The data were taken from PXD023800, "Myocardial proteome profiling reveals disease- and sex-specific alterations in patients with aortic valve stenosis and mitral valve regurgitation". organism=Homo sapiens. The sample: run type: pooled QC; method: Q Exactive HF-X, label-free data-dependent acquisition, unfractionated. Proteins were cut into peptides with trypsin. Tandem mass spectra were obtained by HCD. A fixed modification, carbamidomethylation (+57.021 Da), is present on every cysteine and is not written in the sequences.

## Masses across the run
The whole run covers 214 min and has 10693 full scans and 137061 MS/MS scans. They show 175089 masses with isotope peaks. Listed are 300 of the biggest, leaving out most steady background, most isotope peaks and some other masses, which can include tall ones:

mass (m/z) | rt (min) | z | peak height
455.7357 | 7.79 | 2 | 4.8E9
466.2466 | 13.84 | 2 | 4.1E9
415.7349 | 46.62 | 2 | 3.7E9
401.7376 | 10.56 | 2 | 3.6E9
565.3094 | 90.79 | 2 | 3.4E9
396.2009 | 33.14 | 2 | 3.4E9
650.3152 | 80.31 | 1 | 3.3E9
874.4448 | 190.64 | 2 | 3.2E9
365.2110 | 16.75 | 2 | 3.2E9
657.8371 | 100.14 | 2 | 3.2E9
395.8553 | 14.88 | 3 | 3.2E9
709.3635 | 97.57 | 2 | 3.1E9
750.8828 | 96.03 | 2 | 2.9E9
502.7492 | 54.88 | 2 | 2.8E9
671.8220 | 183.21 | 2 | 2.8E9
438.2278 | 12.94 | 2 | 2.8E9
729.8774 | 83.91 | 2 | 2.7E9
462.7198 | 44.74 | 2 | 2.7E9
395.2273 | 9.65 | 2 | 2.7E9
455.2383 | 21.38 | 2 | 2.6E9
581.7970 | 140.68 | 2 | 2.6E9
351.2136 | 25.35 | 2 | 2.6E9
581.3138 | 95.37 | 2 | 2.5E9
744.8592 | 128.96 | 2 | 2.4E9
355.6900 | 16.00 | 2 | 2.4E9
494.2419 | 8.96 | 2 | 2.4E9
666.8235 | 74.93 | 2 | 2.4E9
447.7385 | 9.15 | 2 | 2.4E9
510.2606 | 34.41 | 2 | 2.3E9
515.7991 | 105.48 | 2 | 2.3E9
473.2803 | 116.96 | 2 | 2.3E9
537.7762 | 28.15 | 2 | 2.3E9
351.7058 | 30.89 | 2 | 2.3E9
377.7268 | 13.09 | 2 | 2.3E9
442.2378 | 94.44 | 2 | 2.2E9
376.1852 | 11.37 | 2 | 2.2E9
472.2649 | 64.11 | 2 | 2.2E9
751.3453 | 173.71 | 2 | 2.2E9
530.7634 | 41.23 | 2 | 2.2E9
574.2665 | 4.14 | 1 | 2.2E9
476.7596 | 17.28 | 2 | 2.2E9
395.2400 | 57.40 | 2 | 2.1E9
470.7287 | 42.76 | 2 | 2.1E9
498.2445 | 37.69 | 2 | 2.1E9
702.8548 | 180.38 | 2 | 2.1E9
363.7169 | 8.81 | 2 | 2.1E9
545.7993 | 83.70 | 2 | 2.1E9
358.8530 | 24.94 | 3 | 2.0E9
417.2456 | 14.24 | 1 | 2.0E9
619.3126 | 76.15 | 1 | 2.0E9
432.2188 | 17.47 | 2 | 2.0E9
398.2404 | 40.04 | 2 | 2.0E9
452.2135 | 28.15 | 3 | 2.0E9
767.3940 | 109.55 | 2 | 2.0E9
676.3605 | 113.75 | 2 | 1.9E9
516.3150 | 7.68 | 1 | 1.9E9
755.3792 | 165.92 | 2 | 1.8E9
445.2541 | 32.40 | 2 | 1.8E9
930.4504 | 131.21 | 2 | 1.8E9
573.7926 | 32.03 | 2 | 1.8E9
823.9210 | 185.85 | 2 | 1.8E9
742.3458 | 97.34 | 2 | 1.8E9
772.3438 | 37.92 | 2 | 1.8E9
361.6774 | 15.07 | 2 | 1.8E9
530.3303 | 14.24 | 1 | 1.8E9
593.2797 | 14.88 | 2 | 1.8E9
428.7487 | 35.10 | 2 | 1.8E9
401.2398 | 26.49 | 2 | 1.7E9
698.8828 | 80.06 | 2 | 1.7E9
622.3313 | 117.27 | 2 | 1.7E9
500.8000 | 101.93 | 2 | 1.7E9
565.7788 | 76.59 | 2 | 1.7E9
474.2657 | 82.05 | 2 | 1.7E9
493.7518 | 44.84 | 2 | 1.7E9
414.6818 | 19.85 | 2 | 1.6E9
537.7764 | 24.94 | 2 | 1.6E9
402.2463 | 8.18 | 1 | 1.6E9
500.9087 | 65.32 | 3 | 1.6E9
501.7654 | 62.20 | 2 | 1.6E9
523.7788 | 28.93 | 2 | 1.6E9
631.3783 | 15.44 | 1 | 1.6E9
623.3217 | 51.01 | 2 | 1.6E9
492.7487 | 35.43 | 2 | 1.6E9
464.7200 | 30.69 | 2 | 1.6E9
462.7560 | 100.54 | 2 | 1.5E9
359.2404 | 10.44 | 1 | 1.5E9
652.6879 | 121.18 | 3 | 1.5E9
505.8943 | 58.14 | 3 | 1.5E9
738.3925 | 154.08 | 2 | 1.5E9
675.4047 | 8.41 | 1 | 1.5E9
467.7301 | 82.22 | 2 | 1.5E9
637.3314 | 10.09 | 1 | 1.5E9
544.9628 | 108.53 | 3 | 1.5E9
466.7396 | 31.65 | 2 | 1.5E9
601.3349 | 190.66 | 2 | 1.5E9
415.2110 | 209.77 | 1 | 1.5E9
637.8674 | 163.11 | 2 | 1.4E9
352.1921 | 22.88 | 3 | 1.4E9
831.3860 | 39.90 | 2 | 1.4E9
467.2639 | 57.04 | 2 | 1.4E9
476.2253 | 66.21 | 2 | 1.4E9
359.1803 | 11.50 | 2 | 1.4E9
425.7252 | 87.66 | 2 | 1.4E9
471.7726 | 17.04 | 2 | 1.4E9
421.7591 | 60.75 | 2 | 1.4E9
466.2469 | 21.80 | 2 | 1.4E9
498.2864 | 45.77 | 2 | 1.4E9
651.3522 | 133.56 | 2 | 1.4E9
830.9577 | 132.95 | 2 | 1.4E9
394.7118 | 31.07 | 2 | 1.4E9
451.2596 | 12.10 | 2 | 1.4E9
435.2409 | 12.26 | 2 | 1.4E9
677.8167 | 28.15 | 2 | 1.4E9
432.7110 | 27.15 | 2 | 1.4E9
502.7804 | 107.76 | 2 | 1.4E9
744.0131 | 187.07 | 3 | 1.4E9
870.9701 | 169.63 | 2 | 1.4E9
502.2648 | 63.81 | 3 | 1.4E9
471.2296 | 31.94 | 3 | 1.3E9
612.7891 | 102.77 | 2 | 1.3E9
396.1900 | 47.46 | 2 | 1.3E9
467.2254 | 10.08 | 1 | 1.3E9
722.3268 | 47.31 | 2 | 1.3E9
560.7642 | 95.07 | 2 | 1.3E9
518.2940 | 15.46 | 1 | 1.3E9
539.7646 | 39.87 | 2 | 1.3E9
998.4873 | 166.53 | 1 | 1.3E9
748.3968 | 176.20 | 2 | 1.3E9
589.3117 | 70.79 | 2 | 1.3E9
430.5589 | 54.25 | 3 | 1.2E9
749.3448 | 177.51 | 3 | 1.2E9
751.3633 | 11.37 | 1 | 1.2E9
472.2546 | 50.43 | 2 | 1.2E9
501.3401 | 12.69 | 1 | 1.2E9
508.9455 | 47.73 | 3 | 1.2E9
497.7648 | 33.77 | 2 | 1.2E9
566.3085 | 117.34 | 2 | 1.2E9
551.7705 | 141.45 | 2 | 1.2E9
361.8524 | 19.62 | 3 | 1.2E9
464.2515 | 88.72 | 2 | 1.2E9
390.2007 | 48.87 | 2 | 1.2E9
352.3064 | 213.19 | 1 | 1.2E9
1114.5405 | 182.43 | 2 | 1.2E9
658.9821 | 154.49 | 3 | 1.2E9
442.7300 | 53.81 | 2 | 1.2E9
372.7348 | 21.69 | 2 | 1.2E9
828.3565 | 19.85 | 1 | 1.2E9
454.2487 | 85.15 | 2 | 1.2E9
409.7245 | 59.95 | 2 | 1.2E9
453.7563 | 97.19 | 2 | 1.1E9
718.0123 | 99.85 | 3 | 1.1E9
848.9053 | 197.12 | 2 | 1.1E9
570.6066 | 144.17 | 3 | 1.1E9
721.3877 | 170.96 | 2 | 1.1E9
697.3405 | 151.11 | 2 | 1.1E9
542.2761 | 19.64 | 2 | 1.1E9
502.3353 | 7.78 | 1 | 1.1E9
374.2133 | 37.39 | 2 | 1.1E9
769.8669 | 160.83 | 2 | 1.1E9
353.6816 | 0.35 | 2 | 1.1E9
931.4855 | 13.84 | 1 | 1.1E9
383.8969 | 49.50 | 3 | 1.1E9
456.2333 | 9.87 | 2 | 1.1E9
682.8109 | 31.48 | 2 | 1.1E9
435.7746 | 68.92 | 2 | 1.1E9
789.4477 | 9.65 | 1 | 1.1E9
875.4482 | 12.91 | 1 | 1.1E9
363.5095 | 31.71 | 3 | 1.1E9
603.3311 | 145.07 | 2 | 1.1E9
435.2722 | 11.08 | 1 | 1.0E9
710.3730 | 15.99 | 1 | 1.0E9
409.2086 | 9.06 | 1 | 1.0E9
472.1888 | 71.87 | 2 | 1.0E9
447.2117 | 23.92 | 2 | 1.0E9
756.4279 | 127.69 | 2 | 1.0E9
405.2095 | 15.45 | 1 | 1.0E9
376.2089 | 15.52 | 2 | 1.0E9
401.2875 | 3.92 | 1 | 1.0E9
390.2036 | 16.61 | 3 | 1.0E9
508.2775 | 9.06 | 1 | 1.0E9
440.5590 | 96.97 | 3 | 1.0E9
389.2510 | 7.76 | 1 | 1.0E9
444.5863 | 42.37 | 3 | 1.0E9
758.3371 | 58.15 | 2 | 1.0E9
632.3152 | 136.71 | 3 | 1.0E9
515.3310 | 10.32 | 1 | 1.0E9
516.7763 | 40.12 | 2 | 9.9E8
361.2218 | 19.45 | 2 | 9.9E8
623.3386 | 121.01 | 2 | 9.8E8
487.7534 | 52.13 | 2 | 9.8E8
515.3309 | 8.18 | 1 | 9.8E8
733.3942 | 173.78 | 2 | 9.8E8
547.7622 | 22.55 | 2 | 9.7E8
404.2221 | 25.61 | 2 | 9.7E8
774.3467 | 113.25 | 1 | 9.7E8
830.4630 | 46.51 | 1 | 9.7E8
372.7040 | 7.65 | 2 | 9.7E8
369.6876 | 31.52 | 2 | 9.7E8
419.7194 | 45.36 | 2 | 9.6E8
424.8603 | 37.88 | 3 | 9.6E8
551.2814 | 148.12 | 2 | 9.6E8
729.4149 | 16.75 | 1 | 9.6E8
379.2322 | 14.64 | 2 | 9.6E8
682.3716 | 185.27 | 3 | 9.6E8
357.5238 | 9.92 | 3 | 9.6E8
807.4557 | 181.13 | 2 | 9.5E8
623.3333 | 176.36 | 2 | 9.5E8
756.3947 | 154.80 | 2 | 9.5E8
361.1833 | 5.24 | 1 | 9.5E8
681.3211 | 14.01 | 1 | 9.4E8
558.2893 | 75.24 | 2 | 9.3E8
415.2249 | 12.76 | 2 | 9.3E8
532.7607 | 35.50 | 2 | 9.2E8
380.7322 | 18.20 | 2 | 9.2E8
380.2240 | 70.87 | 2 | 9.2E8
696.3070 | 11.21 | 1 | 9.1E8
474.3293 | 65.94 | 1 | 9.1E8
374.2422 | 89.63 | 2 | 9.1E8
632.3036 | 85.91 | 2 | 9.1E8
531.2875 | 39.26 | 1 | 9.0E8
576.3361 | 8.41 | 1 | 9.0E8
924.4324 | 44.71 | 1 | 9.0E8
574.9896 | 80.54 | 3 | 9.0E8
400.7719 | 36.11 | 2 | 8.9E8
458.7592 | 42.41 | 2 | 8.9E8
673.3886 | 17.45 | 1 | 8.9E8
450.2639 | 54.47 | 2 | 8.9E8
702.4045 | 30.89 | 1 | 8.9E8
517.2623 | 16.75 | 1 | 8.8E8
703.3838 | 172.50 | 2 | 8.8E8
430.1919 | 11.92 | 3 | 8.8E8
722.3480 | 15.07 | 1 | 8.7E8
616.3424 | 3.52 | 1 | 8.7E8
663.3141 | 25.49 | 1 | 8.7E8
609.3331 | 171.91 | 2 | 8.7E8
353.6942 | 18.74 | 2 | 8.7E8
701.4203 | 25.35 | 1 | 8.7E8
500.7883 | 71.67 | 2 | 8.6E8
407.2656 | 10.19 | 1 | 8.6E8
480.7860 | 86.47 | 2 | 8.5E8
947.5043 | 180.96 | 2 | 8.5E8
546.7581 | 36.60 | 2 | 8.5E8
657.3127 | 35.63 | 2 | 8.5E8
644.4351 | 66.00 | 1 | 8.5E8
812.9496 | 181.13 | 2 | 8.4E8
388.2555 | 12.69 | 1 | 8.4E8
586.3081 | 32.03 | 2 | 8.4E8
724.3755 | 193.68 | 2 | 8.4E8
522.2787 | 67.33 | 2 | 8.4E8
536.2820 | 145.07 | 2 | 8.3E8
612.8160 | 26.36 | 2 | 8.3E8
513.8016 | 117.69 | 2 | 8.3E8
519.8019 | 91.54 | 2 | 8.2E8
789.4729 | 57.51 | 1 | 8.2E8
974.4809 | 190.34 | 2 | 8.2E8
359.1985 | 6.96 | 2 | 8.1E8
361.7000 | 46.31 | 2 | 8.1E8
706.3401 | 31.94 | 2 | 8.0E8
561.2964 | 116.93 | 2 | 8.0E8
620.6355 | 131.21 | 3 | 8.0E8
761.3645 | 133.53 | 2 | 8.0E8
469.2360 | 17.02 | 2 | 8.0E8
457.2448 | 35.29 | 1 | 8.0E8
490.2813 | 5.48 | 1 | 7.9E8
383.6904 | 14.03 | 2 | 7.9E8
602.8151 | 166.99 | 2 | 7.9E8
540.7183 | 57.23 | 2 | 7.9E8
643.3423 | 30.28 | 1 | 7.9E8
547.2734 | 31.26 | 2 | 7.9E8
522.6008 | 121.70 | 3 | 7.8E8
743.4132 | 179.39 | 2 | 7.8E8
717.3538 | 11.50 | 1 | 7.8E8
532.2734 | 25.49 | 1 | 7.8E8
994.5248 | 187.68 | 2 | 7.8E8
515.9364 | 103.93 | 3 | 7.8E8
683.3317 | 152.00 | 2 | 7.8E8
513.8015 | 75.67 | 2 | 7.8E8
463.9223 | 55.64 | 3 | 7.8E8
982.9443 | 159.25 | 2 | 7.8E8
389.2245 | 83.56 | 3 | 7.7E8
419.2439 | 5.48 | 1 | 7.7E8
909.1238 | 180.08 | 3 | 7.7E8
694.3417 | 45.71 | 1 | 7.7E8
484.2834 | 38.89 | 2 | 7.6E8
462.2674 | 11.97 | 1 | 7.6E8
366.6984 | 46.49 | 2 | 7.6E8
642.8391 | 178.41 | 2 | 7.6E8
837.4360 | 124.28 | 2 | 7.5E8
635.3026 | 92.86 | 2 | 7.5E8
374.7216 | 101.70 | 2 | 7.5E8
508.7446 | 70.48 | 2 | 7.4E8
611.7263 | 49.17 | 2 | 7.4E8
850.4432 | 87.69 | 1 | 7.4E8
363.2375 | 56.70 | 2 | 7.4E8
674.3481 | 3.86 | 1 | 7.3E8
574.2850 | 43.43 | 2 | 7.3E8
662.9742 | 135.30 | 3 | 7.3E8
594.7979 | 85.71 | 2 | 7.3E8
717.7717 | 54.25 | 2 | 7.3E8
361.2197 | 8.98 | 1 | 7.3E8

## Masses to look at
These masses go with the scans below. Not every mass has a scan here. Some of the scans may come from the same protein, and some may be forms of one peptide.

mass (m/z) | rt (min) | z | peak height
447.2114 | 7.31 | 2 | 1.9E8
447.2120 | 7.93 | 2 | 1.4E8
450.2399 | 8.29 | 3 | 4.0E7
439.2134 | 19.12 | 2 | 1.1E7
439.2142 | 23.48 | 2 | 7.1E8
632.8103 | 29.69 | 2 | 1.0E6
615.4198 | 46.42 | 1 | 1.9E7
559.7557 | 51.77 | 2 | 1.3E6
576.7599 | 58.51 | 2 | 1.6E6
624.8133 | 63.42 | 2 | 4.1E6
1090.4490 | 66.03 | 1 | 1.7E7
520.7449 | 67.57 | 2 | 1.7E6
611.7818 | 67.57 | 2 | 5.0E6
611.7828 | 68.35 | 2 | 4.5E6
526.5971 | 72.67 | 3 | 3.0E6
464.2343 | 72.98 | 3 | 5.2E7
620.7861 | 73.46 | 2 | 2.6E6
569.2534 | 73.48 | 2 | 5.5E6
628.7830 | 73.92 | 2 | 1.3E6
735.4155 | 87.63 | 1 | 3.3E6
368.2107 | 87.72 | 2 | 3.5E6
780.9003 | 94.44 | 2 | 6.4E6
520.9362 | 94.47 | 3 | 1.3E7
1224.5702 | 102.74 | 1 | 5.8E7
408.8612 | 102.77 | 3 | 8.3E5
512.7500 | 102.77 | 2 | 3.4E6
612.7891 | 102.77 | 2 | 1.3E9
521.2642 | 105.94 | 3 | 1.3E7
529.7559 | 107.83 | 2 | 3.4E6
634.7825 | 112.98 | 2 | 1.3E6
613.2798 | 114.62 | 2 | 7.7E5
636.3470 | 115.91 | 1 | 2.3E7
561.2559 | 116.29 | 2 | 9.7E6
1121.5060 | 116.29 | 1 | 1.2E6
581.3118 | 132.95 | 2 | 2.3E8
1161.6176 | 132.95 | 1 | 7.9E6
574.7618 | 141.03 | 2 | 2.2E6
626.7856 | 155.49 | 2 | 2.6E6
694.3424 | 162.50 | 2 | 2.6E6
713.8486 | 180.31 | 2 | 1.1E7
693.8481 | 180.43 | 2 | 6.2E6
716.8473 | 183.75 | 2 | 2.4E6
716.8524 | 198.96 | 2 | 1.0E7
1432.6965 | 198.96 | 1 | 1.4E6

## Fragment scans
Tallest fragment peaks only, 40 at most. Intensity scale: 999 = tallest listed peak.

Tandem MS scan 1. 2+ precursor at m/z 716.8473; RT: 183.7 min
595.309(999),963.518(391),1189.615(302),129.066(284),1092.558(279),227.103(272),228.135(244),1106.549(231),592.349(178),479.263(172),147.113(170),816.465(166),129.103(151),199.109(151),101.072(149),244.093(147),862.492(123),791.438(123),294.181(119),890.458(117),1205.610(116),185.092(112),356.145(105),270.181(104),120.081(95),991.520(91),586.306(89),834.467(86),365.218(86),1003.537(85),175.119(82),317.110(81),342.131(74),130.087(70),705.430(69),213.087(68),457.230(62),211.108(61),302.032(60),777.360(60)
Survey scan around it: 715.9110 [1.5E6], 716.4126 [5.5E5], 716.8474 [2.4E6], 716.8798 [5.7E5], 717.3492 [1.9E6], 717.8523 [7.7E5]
Assigned peaks: 147.113 y1 +K, 294.181 y2 +F, 365.218 y3 +A, 479.263 y4 +N, 592.349 y5 +L, 705.430 y6 +I, 834.467 y7 +T[Formyl], 963.518 y8 +E, 1092.558 y9 +E, 1189.615 y10 +P, 595.309 y10 2+, 129.066 b2 +GA, 244.093 b3 +D, 129.103 y1-H2O, 130.087 y1-NH3, 816.465 y7-H2O, 586.306 y10-H2O 2+, 101.072 a2, 185.092 DP-CO internal, 199.109 PE-CO internal, 213.087 DP internal, 227.103 PE internal, 228.135 LN internal, 342.131 DPE internal, 356.145 PEE internal, 120.081 immonium F
Rank 1: GADPEET[Formyl]ILNAFK (very likely)

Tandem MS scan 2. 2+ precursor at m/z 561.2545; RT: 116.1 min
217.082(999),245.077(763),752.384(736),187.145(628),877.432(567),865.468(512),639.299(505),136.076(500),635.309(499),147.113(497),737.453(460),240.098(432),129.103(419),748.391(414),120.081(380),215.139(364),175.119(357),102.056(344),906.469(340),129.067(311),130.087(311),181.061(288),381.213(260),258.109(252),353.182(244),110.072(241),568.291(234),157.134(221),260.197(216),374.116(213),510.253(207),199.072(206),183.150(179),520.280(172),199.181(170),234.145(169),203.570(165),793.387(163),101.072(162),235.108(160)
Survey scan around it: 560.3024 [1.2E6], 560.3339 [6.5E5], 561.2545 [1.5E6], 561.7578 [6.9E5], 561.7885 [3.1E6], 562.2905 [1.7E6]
Assigned peaks: 147.113 y1 +K, 260.197 y2 +I, 520.280 y4 +EM, 635.309 y5 +D, 748.391 y6 +I, 877.432 y7 +E, 245.077 b2 +N[Deamidated]E, 374.116 b3 +E, 129.103 y1-H2O, 130.087 y1-NH3, 217.082 a2, 102.056 immonium E
Rank 1: N[Deamidated]EEIDEMIK (near certain)

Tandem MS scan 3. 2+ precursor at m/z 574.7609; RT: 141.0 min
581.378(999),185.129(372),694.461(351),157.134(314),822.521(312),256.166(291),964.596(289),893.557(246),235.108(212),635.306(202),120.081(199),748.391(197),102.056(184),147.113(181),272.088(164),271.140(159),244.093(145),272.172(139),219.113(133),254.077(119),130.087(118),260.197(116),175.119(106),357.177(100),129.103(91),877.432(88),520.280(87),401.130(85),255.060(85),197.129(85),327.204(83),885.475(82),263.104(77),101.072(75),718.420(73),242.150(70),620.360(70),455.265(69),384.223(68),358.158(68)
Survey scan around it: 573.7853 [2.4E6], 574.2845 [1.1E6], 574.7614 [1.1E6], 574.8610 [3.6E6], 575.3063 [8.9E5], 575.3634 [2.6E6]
Relative to scan 2, the neutral mass is about 27.01 Da heavier. Shared peaks include scan 2's y1, y2, y4, y5, y6 and y7. Shifted by that mass: that scan's b2 to 272.088, b3 to 401.130.
Assigned peaks: 147.113 y1 +K, 260.197 y2 +I, 520.280 y4 +EM, 635.306 y5 +D, 748.391 y6 +I, 877.432 y7 +E, 272.088 b2 +[Formyl]-NE, 401.130 b3 +E, 129.103 y1-H2O, 130.087 y1-NH3, 254.077 b2-H2O, 255.060 b2-NH3, 244.093 a2, 358.158 EID internal, 102.056 immonium E
Rank 1: [Formyl]-NEEIDEMIK (likely)

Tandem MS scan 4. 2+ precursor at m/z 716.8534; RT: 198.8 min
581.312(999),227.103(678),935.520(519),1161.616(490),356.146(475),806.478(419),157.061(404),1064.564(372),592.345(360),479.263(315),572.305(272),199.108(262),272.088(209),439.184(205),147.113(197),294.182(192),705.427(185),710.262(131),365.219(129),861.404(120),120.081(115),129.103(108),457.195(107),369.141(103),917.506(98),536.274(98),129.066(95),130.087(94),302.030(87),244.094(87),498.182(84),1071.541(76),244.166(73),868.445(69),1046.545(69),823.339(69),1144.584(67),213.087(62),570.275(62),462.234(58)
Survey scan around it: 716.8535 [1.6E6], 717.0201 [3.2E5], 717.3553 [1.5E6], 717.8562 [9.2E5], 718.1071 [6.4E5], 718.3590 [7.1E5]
Same precursor as scan 1, but 15 min later. A modification may sit on another residue here, which would move the fragments between the two sites. The peaks in common include that scan's y1, y2, y3, y4, y5 and y6.
Assigned peaks: 147.113 y1 +K, 294.182 y2 +F, 365.219 y3 +A, 479.263 y4 +N, 592.345 y5 +L, 705.427 y6 +I, 806.478 y7 +T, 935.520 y8 +E, 1064.564 y9 +E, 1161.616 y10 +P, 581.312 y10 2+, 157.061 b2 +[Formyl]-GA, 272.088 b3 +D, 369.141 b4 +P, 498.182 b5 +E, 129.103 y1-H2O, 130.087 y1-NH3, 462.234 y4-NH3, 917.506 y8-H2O, 1046.545 y9-H2O, 1144.584 y10-NH3, 572.305 y10-H2O 2+, 710.262 b7-H2O, 129.066 a2, 244.094 a3, 199.108 PE-CO internal, 213.087 DP internal, 227.103 PE internal, 356.146 PEE internal, 457.195 PEET internal, 570.275 PEETI internal, 120.081 immonium F
Rank 1: [Formyl]-GADPEETILNAFK (very likely)

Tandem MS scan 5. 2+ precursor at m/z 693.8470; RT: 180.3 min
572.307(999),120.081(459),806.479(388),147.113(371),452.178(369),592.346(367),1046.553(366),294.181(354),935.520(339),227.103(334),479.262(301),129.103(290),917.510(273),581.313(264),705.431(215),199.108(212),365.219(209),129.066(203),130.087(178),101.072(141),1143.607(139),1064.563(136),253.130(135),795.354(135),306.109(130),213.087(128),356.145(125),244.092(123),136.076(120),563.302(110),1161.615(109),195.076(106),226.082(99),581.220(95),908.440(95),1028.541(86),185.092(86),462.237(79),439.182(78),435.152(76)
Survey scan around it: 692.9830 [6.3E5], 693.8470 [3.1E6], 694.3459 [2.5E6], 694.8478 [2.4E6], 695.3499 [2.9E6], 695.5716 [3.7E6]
Assigned peaks: none made
Rank 1: unknown

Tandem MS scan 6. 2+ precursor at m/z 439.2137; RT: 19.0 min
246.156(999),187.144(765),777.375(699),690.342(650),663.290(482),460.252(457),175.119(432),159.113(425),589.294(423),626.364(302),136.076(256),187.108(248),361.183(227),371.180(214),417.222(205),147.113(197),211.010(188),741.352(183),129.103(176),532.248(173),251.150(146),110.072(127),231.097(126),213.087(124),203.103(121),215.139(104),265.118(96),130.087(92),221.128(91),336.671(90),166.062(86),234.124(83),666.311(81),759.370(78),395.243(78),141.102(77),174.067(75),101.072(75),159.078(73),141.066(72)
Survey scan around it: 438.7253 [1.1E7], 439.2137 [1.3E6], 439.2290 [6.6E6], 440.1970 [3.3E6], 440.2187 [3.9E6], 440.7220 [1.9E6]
Assigned peaks: 175.119 y1 +R, 417.222 y3 +QN, 532.248 y4 +D, 663.290 y5 +M, 215.139 b2 +TI, 187.144 a2, 101.072 immonium Q
Rank 1: TIMDQNR (toss-up); else TLMDQNR (long shot)

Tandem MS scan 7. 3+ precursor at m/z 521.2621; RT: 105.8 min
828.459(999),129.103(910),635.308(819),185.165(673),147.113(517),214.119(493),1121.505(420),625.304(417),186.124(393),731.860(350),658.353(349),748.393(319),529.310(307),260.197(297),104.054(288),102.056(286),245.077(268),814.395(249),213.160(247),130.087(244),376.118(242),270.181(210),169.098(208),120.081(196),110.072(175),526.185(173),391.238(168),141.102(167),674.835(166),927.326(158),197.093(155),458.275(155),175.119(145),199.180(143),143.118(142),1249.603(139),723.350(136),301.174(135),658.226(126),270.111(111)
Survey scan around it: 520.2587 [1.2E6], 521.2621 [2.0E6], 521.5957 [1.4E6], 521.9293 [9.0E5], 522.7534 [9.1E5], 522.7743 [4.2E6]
Against scan 2, this peptide measures about 440.27 Da heavier. Shared peaks include that scan's y1, y2, y5 and y6. Moved by the same mass: scan 2's b3 to 814.395 (b7 here).
Assigned peaks: 147.113 y1 +K, 260.197 y2 +I, 391.238 y3 +M, 635.308 y5 +DE, 748.393 y6 +I, 1121.505 y9 +N[Deamidated]EE, 1249.603 y10 +K, 625.304 y10 2+, 674.835 y11 2+ +V, 731.860 y12 2+ +N, 214.119 b2 +VN, 814.395 b7, 129.103 y1-H2O, 130.087 y1-NH3, 723.350 y12-NH3 2+, 197.093 b2-NH3, 186.124 a2, 245.077 N[Deamidated]E internal, 376.118 DEM internal, 102.056 immonium E, 104.054 immonium M
Rank 1: VNVKN[Deamidated]EEIDEMIK (near certain)

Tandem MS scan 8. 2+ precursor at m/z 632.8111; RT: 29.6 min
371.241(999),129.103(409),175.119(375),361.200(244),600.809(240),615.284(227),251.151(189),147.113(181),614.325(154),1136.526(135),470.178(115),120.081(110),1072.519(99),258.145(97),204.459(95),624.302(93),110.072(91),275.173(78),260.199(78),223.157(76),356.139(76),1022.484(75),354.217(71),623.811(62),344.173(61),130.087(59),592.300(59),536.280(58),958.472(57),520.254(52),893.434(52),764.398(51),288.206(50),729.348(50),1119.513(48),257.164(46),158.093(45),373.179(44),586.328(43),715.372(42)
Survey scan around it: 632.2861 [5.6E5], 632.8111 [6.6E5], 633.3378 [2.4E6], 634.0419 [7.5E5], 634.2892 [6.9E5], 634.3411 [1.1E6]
Assigned peaks: 147.113 y1 +K, 260.199 y2 +I, 536.280 y4 +EM[Oxidation], 764.398 y6 +ID, 893.434 y7 +E, 1022.484 y8 +E, 1136.526 y9 +N, 614.325 b5, 729.348 b6 +D, 129.103 y1-H2O, 130.087 y1-NH3, 1119.513 y9-NH3, 586.328 a5, 623.811 p-H2O 2+, 624.302 p-NH3 2+
Rank 1: KNEEIDEM[Oxidation]IK (near certain)

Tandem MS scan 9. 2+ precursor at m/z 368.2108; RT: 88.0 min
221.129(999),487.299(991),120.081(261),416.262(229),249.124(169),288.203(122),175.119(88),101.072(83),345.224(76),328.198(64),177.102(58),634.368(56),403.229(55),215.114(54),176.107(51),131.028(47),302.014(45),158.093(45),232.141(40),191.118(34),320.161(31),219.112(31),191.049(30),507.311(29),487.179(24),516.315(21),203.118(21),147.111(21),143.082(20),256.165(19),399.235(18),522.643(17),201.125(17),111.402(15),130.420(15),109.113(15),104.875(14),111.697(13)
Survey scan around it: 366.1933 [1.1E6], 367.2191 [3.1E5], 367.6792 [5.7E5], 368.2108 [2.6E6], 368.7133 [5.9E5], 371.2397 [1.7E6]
Assigned peaks: 175.119 y1 +R, 232.141 y2 +G, 345.224 y3 +L, 416.262 y4 +A, 487.299 y5 +A, 634.368 y6 +F, 249.124 b2 +TF, 320.161 b3 +A, 158.093 y1-NH3, 215.114 y2-NH3, 328.198 y3-NH3, 399.235 y4-NH3, 221.129 a2, 143.082 AA internal, 191.118 FA-CO internal, 219.112 FA internal, 256.165 AAL internal, 120.081 immonium F
Rank 1: TFAALGR (near certain)

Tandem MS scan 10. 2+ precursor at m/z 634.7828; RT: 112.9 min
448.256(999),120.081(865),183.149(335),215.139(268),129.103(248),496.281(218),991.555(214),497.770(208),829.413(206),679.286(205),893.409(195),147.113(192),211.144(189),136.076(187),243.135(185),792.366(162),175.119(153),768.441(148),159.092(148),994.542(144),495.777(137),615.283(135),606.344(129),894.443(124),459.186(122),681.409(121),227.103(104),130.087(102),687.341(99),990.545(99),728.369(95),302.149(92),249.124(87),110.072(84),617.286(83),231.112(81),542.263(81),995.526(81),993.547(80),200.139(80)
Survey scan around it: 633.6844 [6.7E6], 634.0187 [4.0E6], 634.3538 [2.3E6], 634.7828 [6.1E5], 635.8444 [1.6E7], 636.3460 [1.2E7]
Assigned peaks: 175.119 y1 +R, 679.286 y5, 792.366 y6 +I, 893.409 y7 +T, 615.283 y5-CH4SO, 728.369 y6-CH4SO, 829.413 y7-CH4SO, 459.186 b4-H2O, 120.081 immonium F
Rank 1: [Formyl]-EAFTIM[Oxidation]DQNR (long shot); else [Formyl]-EAFTLM[Oxidation]DQNR (long shot)

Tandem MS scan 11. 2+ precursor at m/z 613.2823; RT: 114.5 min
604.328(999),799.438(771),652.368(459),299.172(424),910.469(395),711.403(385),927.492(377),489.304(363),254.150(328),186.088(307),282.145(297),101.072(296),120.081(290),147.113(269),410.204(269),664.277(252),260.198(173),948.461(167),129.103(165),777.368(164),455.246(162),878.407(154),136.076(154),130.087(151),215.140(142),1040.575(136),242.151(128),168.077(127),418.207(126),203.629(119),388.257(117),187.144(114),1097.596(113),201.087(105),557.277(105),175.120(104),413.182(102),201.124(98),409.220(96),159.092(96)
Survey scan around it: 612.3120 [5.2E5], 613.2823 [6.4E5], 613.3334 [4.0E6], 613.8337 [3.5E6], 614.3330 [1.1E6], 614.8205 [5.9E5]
Assigned peaks: 175.120 y1 +R, 418.207 y3 +Q[Deamidated]N, 664.277 y5 +MD, 777.368 y6 +I, 878.407 y7 +T, 201.087 b2 +EA, 120.081 immonium F
Rank 1: EAFTIMDQ[Deamidated]NR (long shot); else EAFTLMDQN[Deamidated]R (long shot); else EAFTLMDQ[Deamidated]NR (long shot)

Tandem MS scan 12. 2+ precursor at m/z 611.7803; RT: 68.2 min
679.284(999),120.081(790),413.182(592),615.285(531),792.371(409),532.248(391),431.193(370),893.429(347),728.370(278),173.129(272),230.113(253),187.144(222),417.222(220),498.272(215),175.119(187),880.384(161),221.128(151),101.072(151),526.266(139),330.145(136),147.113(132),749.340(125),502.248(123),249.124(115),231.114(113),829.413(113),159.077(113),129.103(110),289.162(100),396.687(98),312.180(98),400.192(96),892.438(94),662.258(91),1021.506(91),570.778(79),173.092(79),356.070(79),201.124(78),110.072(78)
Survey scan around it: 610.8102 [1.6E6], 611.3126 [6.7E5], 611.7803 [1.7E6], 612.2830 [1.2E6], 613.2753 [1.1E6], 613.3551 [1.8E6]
Assigned peaks: 175.119 y1 +R, 289.162 y2 +N, 417.222 y3 +Q, 532.248 y4 +D, 679.284 y5 +M[Oxidation], 792.371 y6 +L, 396.687 y6 2+, 330.145 b3 +E[Dehydrated]AF, 431.193 b4 +T, 400.192 y3-NH3, 615.285 y5-CH4SO, 662.258 y5-NH3, 728.370 y6-CH4SO, 829.413 y7-CH4SO, 413.182 b4-H2O, 526.266 b5-H2O, 221.128 FT-CO internal, 231.114 FT-H2O internal, 249.124 FT internal, 101.072 immonium Q, 120.081 immonium F
Rank 1: E[Dehydrated]AFTLM[Oxidation]DQNR (likely); else EAFT[Dehydrated]IM[Oxidation]DQNR (long shot); else EAFT[Dehydrated]LM[Oxidation]DQNR (long shot)

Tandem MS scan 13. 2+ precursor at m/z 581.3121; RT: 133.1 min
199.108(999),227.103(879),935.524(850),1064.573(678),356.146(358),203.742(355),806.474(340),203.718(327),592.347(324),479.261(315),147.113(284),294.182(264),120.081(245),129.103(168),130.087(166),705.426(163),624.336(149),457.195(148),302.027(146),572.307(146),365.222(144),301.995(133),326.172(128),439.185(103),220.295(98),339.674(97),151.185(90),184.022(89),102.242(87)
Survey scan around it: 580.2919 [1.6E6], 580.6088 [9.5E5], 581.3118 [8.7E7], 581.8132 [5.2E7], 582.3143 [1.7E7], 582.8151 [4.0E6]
Compared with scan 1, the neutral mass is about 271.07 Da lighter. Recurring here: that scan's y1, y2, y3, y4, y5 and y6.
Assigned peaks: 147.113 y1 +K, 294.182 y2 +F, 365.222 y3 +A, 479.261 y4 +N, 592.347 y5 +L, 705.426 y6 +I, 806.474 y7 +T, 935.524 y8 +E, 1064.573 y9 +E, 227.103 b2 +PE, 356.146 b3 +E, 457.195 b4 +T, 129.103 y1-H2O, 130.087 y1-NH3, 439.185 b4-H2O, 199.108 a2, 572.307 p-H2O 2+, 120.081 immonium F
Rank 1: PEETILNAFK (near certain)

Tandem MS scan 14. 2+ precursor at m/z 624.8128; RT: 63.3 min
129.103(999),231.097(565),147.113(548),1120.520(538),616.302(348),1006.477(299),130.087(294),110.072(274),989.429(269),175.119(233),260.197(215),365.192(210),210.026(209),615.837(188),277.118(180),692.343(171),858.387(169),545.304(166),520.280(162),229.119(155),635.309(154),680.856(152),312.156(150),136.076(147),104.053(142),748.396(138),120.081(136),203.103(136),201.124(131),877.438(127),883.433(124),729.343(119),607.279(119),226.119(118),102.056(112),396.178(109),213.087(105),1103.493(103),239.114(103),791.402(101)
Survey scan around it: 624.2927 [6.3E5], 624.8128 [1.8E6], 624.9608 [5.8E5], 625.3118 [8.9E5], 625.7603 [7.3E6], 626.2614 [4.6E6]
Against scan 8, the neutral mass is about 16.00 Da lighter. The peaks in common include that scan's b6, y1 and y2. Shifted by that mass: scan 8's y4 to 520.280, y6 to 748.396, y7 to 877.438, y8 to 1006.477, y9 to 1120.520.
Assigned peaks: 147.113 y1 +K, 260.197 y2 +I, 520.280 y4 +EM, 635.309 y5 +D, 748.396 y6 +I, 877.438 y7 +E, 1006.477 y8 +E, 1120.520 y9 +N, 729.343 b6, 858.387 b7 +E, 989.429 b8 +M, 129.103 y1-H2O, 130.087 y1-NH3, 1103.493 y9-NH3, 226.119 b2-NH3, 616.302 p-NH3 2+, 201.124 ID-CO internal, 229.119 ID internal, 102.056 immonium E, 104.053 immonium M
Rank 1: KNEEIDEMIK (near certain)

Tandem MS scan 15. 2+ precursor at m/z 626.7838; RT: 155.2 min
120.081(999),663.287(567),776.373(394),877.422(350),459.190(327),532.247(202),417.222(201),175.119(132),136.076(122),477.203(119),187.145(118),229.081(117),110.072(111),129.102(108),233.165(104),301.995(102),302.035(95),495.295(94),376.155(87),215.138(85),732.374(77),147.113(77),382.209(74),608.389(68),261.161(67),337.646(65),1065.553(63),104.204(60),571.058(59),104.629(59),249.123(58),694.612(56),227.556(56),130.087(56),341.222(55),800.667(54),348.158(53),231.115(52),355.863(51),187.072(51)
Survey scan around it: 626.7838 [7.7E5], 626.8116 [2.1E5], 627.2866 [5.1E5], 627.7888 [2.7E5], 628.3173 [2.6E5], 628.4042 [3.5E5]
Assigned peaks: 175.119 y1 +R, 417.222 y3 +QN, 532.247 y4 +D, 663.287 y5 +M, 776.373 y6 +I, 877.422 y7 +T, 229.081 b2 +[Formyl]-EA, 376.155 b3 +F, 477.203 b4 +T, 459.190 b4-H2O, 348.158 a3, 187.145 TI-CO internal, 215.138 TI internal, 231.115 FT-H2O internal, 249.123 FT internal, 120.081 immonium F
Rank 1: [Formyl]-EAFTIMDQNR (toss-up); else [Formyl]-EAFTLMDQNR (long shot)

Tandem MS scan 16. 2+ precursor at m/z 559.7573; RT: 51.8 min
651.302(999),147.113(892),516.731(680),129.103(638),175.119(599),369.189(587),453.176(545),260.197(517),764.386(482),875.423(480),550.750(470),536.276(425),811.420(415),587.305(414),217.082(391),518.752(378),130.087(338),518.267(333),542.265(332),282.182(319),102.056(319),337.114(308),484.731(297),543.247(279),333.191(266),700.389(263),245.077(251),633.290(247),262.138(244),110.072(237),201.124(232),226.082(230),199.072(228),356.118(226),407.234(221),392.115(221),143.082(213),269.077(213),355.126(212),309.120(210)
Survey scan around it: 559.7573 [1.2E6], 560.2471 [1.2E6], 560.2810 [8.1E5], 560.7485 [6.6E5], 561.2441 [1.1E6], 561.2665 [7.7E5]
Assigned peaks: 147.113 y1 +K, 260.197 y2 +I, 407.234 y3 +M[Oxidation], 536.276 y4 +E, 651.302 y5 +D, 764.386 y6 +I, 226.082 b2 +NE[Dehydrated], 355.126 b3 +E, 129.103 y1-H2O, 130.087 y1-NH3, 518.267 y4-H2O, 587.305 y5-CH4SO, 633.290 y5-H2O, 700.389 y6-CH4SO, 875.423 y7-H2O, 337.114 b3-H2O, 550.750 p-H2O 2+, 217.082 DE-CO internal, 245.077 DE internal, 392.115 DEM[Oxidation] internal, 102.056 immonium E
Rank 1: NE[Dehydrated]EIDEM[Oxidation]IK (toss-up); else NEE[Dehydrated]IDEM[Oxidation]IK (toss-up)

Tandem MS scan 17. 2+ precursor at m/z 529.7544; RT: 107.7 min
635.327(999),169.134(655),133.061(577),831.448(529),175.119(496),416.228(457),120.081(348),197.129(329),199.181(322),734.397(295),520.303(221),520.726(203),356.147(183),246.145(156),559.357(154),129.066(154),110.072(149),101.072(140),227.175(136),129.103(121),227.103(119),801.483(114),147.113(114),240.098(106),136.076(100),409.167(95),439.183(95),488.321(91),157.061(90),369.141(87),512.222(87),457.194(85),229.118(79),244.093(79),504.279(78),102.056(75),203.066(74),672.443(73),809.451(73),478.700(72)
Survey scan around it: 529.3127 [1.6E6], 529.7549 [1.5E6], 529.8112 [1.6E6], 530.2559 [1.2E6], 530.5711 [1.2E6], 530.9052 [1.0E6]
Assigned peaks: 133.061 y1 +N, 246.145 y2 +L, 129.066 b2 +GA, 244.093 b3 +D, 229.118 y2-NH3, 101.072 a2, 102.056 immonium E
Rank 1: GADPEETILN (toss-up)

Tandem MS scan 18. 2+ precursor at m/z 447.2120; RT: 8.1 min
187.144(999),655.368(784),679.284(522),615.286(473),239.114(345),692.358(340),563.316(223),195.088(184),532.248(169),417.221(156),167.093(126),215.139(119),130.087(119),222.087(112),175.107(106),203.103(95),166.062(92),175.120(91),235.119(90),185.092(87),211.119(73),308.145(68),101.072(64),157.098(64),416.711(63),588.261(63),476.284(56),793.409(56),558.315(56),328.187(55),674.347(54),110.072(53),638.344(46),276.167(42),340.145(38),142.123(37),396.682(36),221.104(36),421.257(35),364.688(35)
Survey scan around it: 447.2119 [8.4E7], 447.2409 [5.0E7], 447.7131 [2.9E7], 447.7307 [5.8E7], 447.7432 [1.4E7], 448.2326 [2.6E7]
Assigned peaks: 175.120 y1 +R, 417.221 y3 +QN, 532.248 y4 +D, 679.284 y5 +M[Oxidation], 340.145 y5 2+, 215.139 b2 +TI, 615.286 y5-CH4SO, 308.145 y5-CH4SO 2+, 187.144 a2, 101.072 immonium Q
Rank 1: TIM[Oxidation]DQNR (likely); else TLM[Oxidation]DQNR (long shot)

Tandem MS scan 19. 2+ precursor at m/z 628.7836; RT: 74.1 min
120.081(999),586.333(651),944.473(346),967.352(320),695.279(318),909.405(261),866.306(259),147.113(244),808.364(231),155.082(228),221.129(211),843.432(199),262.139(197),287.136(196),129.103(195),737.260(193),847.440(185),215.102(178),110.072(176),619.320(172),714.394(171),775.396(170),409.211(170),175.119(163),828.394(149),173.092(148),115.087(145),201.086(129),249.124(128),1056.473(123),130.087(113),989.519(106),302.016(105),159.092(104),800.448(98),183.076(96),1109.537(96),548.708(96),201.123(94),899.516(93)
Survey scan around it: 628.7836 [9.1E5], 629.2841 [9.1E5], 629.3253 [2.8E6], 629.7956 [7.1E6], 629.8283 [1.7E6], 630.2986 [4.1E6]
Assigned peaks: 175.119 y1 +R, 695.279 y5, 808.364 y6 +I, 909.405 y7 +T, 1056.473 y8 +F, 201.086 b2 +EA, 183.076 b2-H2O, 173.092 a2, 120.081 immonium F
Rank 1: EAFTIM[Dioxidation]DQNR (toss-up); else EAFTLM[Dioxidation]DQNR (long shot)

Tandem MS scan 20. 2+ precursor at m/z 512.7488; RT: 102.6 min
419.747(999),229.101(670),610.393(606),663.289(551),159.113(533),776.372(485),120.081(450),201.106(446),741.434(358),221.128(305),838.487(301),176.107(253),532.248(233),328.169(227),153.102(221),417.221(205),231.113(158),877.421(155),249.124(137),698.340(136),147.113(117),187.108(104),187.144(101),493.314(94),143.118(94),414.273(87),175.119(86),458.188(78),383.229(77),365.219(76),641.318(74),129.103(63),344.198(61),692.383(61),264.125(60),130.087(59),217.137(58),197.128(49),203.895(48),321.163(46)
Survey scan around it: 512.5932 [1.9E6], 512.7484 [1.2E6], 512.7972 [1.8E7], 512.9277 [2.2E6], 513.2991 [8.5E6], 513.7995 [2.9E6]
Assigned peaks: 175.119 y1 +R, 417.221 y3 +QN, 532.248 y4 +D, 663.289 y5 +M, 776.372 y6 +I, 877.421 y7 +T, 249.124 b2 +FT, 231.113 b2-H2O, 344.198 b3-H2O, 221.128 a2, 120.081 immonium F
Rank 1: FTIMDQNR (likely); else FTLMDQNR (long shot)

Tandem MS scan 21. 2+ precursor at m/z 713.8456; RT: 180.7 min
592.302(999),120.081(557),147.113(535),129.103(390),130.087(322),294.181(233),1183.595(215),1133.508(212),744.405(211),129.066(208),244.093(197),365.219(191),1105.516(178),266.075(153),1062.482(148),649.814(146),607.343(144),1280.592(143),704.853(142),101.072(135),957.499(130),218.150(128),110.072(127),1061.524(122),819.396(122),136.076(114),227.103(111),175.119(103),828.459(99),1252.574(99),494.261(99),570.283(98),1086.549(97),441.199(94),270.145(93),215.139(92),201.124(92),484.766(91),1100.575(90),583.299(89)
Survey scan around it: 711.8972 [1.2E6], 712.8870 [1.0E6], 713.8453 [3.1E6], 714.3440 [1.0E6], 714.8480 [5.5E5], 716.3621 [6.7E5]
Assigned peaks: none made
Rank 1: unidentified

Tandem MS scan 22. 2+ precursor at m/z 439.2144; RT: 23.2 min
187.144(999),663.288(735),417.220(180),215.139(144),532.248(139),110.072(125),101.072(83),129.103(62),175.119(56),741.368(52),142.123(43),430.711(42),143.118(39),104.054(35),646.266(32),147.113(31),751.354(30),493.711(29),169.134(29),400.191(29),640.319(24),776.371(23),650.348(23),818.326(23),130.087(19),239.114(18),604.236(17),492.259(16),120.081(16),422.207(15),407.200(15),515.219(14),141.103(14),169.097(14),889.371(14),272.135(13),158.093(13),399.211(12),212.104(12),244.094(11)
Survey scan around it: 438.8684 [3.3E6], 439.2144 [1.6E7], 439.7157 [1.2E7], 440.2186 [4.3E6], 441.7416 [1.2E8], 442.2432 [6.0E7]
Assigned peaks: 175.119 y1 +R, 417.220 y3 +QN, 532.248 y4 +D, 663.288 y5 +M, 776.371 y6 +I, 215.139 b2 +TI, 158.093 y1-NH3, 272.135 y2-NH3, 399.211 y3-H2O, 400.191 y3-NH3, 515.219 y4-NH3, 646.266 y5-NH3, 187.144 a2, 244.094 DQ internal, 101.072 immonium Q, 104.054 immonium M
Rank 1: TIMDQNR (likely); else TLMDQNR (long shot)

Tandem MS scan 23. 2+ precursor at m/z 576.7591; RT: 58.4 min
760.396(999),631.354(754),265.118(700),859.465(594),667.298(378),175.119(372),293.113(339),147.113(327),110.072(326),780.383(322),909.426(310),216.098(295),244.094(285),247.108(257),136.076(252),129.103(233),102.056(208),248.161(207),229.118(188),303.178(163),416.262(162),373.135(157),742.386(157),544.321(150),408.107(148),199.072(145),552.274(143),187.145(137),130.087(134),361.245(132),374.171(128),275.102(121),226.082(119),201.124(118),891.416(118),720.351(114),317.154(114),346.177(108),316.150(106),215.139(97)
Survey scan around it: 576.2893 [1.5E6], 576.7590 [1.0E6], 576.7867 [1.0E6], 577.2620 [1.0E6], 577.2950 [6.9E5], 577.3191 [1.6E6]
Assigned peaks: 147.113 y1 +K, 552.274 y4 +EM[Dioxidation]I, 667.298 y5 +D, 780.383 y6 +I, 909.426 y7 +E, 244.094 b2 +NE, 373.135 b3 +E, 129.103 y1-H2O, 130.087 y1-NH3, 891.416 y7-H2O, 226.082 b2-H2O, 216.098 a2, 408.107 DEM[Dioxidation] internal, 102.056 immonium E
Rank 1: NEEIDEM[Dioxidation]IK (very likely)

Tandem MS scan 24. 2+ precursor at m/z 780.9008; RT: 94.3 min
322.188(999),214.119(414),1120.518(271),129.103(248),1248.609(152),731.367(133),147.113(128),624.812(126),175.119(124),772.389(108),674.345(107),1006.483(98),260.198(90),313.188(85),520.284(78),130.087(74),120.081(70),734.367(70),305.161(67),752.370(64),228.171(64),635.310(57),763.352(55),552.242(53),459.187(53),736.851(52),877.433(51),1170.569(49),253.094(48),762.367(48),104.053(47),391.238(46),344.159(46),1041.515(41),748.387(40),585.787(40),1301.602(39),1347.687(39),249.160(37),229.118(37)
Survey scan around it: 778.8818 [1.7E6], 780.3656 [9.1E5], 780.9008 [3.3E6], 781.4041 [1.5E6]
Compared with scan 7, the neutral mass is about 0.98 Da lighter. Shared peaks include that scan's b2, y1, y2, y3, y5 and y6. Shifted by that mass, divided by the ion's charge: that scan's y9 to 1120.518, y10 to 1248.609, y10 2+ to 624.812, y11 2+ to 674.345, y12 2+ to 731.367.
Assigned peaks: 147.113 y1 +K, 260.198 y2 +I, 391.238 y3 +M, 520.284 y4 +E, 635.310 y5 +D, 748.387 y6 +I, 877.433 y7 +E, 1006.483 y8 +E, 1120.518 y9 +N, 1248.609 y10 +K, 624.812 y10 2+, 1347.687 y11 +V, 674.345 y11 2+, 731.367 y12 2+ +N, 214.119 b2 +VN, 313.188 b3 +V, 1041.515 b9, 1170.569 b10 +E, 585.787 b10 2+, 1301.602 b11 +M, 129.103 y1-H2O, 130.087 y1-NH3, 552.242 y9-NH3 2+, 772.389 p-NH3 2+, 228.171 VK internal, 229.118 ID internal, 104.053 immonium M
Rank 1: VNVKNEEIDEMIK (near certain)

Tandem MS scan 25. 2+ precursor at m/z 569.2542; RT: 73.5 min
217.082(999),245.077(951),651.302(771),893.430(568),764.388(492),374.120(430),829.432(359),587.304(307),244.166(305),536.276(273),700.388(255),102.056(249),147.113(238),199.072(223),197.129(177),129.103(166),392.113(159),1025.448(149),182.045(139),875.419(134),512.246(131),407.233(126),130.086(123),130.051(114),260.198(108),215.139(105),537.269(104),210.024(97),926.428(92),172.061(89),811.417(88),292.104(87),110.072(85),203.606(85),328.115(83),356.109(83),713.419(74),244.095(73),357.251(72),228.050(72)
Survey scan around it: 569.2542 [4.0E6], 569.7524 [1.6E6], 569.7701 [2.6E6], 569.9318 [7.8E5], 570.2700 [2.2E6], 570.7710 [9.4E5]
Against scan 2, this peptide measures about 16.00 Da heavier. The peaks in common include scan 2's b2, b3, y1 and y2. Moved by the same mass: that scan's y4 to 536.276, y5 to 651.302, y6 to 764.388, y7 to 893.430.
Assigned peaks: 147.113 y1 +K, 260.198 y2 +I, 407.233 y3 +M[Oxidation], 536.276 y4 +E, 651.302 y5 +D, 764.388 y6 +I, 893.430 y7 +E, 245.077 b2 +N[Deamidated]E, 374.120 b3 +E, 129.103 y1-H2O, 130.086 y1-NH3, 587.304 y5-CH4SO, 700.388 y6-CH4SO, 829.432 y7-CH4SO, 875.419 y7-H2O, 228.050 b2-NH3, 356.109 b3-H2O, 217.082 a2, 392.113 DEM[Oxidation] internal, 102.056 immonium E
Rank 1: N[Deamidated]EEIDEM[Oxidation]IK (very likely)

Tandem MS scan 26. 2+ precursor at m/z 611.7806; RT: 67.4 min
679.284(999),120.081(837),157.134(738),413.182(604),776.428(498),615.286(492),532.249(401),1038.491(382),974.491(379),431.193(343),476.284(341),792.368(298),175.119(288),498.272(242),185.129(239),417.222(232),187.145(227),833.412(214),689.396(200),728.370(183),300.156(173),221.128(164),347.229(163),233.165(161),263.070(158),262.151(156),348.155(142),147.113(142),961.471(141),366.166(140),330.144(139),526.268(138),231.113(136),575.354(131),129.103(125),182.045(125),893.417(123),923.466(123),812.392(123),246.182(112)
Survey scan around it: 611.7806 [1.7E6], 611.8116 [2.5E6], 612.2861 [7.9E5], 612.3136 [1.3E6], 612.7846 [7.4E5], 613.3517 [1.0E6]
Assigned peaks: 175.119 y1 +R, 417.222 y3 +QN, 532.249 y4 +D, 679.284 y5 +M[Oxidation], 792.368 y6 +L, 893.417 y7 +T, 330.144 b3 +E[Dehydrated]AF, 431.193 b4 +T, 615.286 y5-CH4SO, 728.370 y6-CH4SO, 413.182 b4-H2O, 526.268 b5-H2O, 263.070 M[Oxidation]D internal, 120.081 immonium F
Rank 1: E[Dehydrated]AFTLM[Oxidation]DQNR (toss-up); else EAFT[Dehydrated]IM[Oxidation]DQNR (long shot); else EAFT[Dehydrated]LM[Oxidation]DQNR (long shot)

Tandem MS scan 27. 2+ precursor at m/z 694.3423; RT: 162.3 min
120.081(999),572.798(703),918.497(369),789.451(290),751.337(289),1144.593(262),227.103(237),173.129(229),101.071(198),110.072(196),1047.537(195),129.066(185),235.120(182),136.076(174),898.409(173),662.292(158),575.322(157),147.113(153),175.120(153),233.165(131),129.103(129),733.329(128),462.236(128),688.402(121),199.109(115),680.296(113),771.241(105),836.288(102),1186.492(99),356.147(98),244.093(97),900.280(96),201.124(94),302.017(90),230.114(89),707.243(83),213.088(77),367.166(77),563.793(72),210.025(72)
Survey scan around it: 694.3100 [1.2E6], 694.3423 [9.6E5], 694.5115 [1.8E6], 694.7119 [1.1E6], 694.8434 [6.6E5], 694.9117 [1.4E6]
Compared with scan 1, this peptide measures about 45.01 Da lighter. Shared peaks include scan 1's b2, b3 and y1. Shifted by that mass, divided by the ion's charge: scan 1's y7 to 789.451, y8 to 918.497, y9 to 1047.537, y10 to 1144.593, y10 2+ to 572.798.
Assigned peaks: 147.113 y1 +K, 462.236 y4 +N[Ammonia-loss]AF, 575.322 y5 +L, 688.402 y6 +I, 789.451 y7 +T, 918.497 y8 +E, 1047.537 y9 +E, 1144.593 y10 +P, 572.798 y10 2+, 129.066 b2 +GA, 244.093 b3 +D, 129.103 y1-H2O, 563.793 y10-H2O 2+, 101.071 a2, 199.109 PE-CO internal, 213.088 DP internal, 227.103 PE internal, 356.147 PEE internal, 120.081 immonium F
Rank 1: GADPEETILN[Ammonia-loss]AFK (likely)

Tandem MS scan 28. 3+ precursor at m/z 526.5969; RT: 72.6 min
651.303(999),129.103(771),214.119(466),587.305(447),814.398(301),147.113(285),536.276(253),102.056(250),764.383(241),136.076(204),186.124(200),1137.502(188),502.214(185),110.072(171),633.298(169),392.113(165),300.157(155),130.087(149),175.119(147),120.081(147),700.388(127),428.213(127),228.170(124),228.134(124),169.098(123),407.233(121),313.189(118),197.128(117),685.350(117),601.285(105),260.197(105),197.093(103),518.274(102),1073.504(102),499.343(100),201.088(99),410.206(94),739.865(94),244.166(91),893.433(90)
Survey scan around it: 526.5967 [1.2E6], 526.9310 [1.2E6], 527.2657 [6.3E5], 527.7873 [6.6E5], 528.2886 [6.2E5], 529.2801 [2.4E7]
Relative to scan 7, the neutral mass is about 16.00 Da heavier. The peaks in common include scan 7's b2, b7, y1 and y2. Moved by the same mass, divided by the ion's charge: that scan's y3 to 407.233, y5 to 651.303, y6 to 764.383, y9 to 1137.502, y10 2+ to 633.298.
Assigned peaks: 147.113 y1 +K, 260.197 y2 +I, 407.233 y3 +M[Oxidation], 536.276 y4 +E, 651.303 y5 +D, 764.383 y6 +I, 893.433 y7 +E, 1137.502 y9 +N[Deamidated]E, 633.298 y10 2+ +K, 739.865 y12 2+ +NV, 214.119 b2 +VN, 313.189 b3 +V, 685.350 b6 +KN[Deamidated]E, 814.398 b7 +E, 129.103 y1-H2O, 130.087 y1-NH3, 518.274 y4-H2O, 587.305 y5-CH4SO, 700.388 y6-CH4SO, 1073.504 y9-CH4SO, 197.093 b2-NH3, 186.124 a2, 228.170 VK internal, 392.113 DEM[Oxidation] internal, 502.214 KN[Deamidated]EE internal, 102.056 immonium E
Rank 1: VNVKN[Deamidated]EEIDEM[Oxidation]IK (near certain)

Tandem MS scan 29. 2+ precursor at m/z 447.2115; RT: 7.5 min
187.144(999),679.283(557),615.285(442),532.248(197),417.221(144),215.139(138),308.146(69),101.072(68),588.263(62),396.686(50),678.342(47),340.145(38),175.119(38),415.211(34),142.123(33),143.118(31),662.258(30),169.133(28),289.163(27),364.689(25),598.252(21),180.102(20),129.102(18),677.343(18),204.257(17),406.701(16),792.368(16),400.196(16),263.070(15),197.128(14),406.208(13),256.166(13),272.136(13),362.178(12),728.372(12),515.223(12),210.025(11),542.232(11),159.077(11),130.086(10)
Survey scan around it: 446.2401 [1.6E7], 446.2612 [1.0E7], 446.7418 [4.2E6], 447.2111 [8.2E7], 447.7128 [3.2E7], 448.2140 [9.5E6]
Assigned peaks: 175.119 y1 +R, 289.163 y2 +N, 417.221 y3 +Q, 532.248 y4 +D, 679.283 y5 +M[Oxidation], 340.145 y5 2+, 792.368 y6 +I, 396.686 y6 2+, 215.139 b2 +TI, 362.178 b3 +M[Oxidation], 272.136 y2-NH3, 400.196 y3-NH3, 515.223 y4-NH3, 615.285 y5-CH4SO, 662.258 y5-NH3, 308.146 y5-CH4SO 2+, 728.372 y6-CH4SO, 364.689 y6-CH4SO 2+, 197.128 b2-H2O, 187.144 a2, 415.211 p-CH4SO 2+, 263.070 M[Oxidation]D internal, 101.072 immonium Q
Rank 1: TIM[Oxidation]DQNR (likely); else TLM[Oxidation]DQNR (long shot)

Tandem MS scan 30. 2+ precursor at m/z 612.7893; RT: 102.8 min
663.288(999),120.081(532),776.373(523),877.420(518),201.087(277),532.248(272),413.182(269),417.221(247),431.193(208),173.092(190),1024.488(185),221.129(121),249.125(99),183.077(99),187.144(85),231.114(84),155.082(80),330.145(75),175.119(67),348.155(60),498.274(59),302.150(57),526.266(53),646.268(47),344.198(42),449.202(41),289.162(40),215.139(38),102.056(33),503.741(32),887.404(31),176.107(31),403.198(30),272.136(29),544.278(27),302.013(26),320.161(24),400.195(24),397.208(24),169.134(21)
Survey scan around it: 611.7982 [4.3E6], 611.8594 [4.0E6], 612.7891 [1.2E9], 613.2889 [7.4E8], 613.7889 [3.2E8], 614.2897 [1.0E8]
Assigned peaks: 175.119 y1 +R, 289.162 y2 +N, 417.221 y3 +Q, 532.248 y4 +D, 663.288 y5 +M, 776.373 y6 +I, 877.420 y7 +T, 1024.488 y8 +F, 201.087 b2 +EA, 348.155 b3 +F, 449.202 b4 +T, 272.136 y2-NH3, 400.195 y3-NH3, 646.268 y5-NH3, 503.741 y8-H2O 2+, 183.077 b2-H2O, 330.145 b3-H2O, 431.193 b4-H2O, 544.278 b5-H2O, 102.056 a1, 173.092 a2, 320.161 a3, 187.144 TI-CO internal, 215.139 TI internal, 221.129 FT-CO internal, 231.114 FT-H2O internal, 249.125 FT internal, 120.081 immonium F
Rank 1: EAFTIMDQNR (near certain)

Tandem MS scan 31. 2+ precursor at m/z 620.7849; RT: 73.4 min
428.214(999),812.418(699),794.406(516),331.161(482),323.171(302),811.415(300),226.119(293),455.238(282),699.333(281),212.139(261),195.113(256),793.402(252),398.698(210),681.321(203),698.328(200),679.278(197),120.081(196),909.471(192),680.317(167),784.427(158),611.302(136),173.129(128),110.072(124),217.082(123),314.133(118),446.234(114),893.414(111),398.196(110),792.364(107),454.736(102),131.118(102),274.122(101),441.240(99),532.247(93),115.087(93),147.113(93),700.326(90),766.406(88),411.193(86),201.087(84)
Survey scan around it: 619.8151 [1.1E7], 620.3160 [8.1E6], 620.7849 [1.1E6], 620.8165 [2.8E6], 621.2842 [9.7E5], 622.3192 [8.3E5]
Compared with scan 30, this peptide measures about 15.99 Da heavier. Recurring here: scan 30's b2 and y4. Moved by the same mass: scan 30's y5 to 679.278, y6 to 792.364, y7 to 893.414.
Assigned peaks: 532.247 y4, 679.278 y5 +M[Oxidation], 792.364 y6 +I, 893.414 y7 +T, 201.087 b2 +EA, 120.081 immonium F
Rank 1: EAFTIM[Oxidation]DQNR (very likely)

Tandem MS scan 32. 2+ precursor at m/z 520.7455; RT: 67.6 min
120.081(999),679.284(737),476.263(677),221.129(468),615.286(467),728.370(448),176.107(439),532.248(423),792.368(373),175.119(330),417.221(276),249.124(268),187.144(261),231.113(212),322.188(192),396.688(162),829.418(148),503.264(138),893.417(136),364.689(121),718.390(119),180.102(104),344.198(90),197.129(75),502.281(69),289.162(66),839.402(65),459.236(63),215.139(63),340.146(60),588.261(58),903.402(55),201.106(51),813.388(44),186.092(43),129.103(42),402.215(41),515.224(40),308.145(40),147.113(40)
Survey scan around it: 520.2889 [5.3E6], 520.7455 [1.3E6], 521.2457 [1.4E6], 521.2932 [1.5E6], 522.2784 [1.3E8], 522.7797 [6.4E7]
Against scan 31, the neutral mass is about 200.08 Da lighter. The peaks in common include that scan's y4, y5, y6 and y7.
Assigned peaks: 175.119 y1 +R, 289.162 y2 +N, 417.221 y3 +Q, 532.248 y4 +D, 679.284 y5 +M[Oxidation], 340.146 y5 2+, 792.368 y6 +I, 396.688 y6 2+, 893.417 y7 +T, 249.124 b2 +FT, 515.224 y4-NH3, 615.286 y5-CH4SO, 308.145 y5-CH4SO 2+, 728.370 y6-CH4SO, 364.689 y6-CH4SO 2+, 829.418 y7-CH4SO, 231.113 b2-H2O, 344.198 b3-H2O, 221.129 a2, 187.144 TI-CO internal, 197.129 TI-H2O internal, 215.139 TI internal, 120.081 immonium F
Rank 1: FTIM[Oxidation]DQNR (likely); else FTLM[Oxidation]DQNR (long shot)

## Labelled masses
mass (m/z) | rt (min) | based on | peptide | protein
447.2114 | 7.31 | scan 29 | TIM[Oxidation]DQNR (I or L uncertain) | MYL2 (or a close relative)
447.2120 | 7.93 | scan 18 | TIM[Oxidation]DQNR (I or L uncertain) | MYL2 (or a close relative)
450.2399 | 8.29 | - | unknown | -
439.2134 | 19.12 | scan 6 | TIMDQNR (I or L uncertain) | MYL2 (or a close relative)
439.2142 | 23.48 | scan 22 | TIMDQNR (I or L uncertain) | MYL2 (or a close relative)
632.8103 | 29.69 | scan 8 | KNEEIDEM[Oxidation]IK | MYL2
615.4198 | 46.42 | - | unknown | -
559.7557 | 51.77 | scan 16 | NE[Dehydrated]EIDEM[Oxidation]IK (site uncertain) | MYL2
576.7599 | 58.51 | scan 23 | NEEIDEM[Dioxidation]IK | MYL2
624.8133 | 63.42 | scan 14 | KNEEIDEMIK | MYL2
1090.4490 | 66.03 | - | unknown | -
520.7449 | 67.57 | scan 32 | FTIM[Oxidation]DQNR (I or L uncertain) | MYL2 (or a close relative)
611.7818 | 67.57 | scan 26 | E[Dehydrated]AFTLM[Oxidation]DQNR (site uncertain) | MYL2 (or a close relative)
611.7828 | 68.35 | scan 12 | E[Dehydrated]AFTLM[Oxidation]DQNR (site uncertain) | MYL2 (or a close relative)
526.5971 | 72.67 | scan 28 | VNVKN[Deamidated]EEIDEM[Oxidation]IK | MYL2
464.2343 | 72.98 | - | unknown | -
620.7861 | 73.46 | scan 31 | EAFTIM[Oxidation]DQNR | MYL2 (or a close relative)
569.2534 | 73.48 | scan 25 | N[Deamidated]EEIDEM[Oxidation]IK | MYL2
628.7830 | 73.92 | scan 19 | EAFTIM[Dioxidation]DQNR (I or L uncertain) | MYL2 (or a close relative)
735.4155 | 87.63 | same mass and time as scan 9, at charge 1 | TFAALGR | MYL2 (or a close relative)
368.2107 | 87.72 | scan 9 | TFAALGR | MYL2 (or a close relative)
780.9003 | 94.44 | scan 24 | VNVKNEEIDEMIK | MYL2
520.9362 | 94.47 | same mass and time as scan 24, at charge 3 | VNVKNEEIDEMIK | MYL2
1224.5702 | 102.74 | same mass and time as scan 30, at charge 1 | EAFTIMDQNR | MYL2 (or a close relative)
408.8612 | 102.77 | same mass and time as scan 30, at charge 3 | EAFTIMDQNR | MYL2 (or a close relative)
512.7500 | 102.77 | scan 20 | FTIMDQNR (I or L uncertain) | MYL2 (or a close relative)
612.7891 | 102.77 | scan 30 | EAFTIMDQNR | MYL2 (or a close relative)
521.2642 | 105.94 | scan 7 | VNVKN[Deamidated]EEIDEMIK | MYL2
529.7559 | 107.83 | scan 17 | GADPEETILN (uncertain) | MYL2, if the peptide is right
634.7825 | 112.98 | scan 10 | [Formyl]-EAFTIM[Oxidation]DQNR (only a guess) | MYL2 (or a close relative), if the peptide is right
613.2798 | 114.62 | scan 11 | EAFTIMDQ[Deamidated]NR (site uncertain) | MYL2 (or a close relative)
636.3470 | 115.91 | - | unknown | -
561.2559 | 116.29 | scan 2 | N[Deamidated]EEIDEMIK | MYL2
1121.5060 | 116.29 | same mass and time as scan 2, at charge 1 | N[Deamidated]EEIDEMIK | MYL2
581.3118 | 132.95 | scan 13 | PEETILNAFK | MYL2
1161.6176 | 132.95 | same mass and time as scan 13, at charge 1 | PEETILNAFK | MYL2
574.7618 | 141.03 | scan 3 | [Formyl]-NEEIDEMIK (uncertain) | MYL2, if the peptide is right
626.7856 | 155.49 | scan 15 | [Formyl]-EAFTIMDQNR (I or L uncertain) | MYL2 (or a close relative)
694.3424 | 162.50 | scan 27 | GADPEETILN[Ammonia-loss]AFK (uncertain) | MYL2, if the peptide is right
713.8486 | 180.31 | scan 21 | unknown | -
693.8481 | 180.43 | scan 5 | unknown | -
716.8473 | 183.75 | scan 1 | GADPEET[Formyl]ILNAFK | MYL2
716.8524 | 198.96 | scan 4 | [Formyl]-GADPEETILNAFK | MYL2
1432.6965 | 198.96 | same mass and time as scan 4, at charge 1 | [Formyl]-GADPEETILNAFK | MYL2

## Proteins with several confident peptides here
- Scans 1, 2, 4, 6, 7, 8, 9, 11, 12, 13, 14, 15, 16, 18, 19, 20, 22, 23, 24, 25, 26, 28, 29, 30, 31 and 32: 10 peptides of Myosin regulatory light chain 2, ventricular/cardiac muscle isoform (MYL2, P10916). These scans cover residues 31-40, 52-71 and 92-104 of its 166 residues. 5 of the peptides could also come from a close relative. Scans 3, 10, 17 and 27 may belong here too.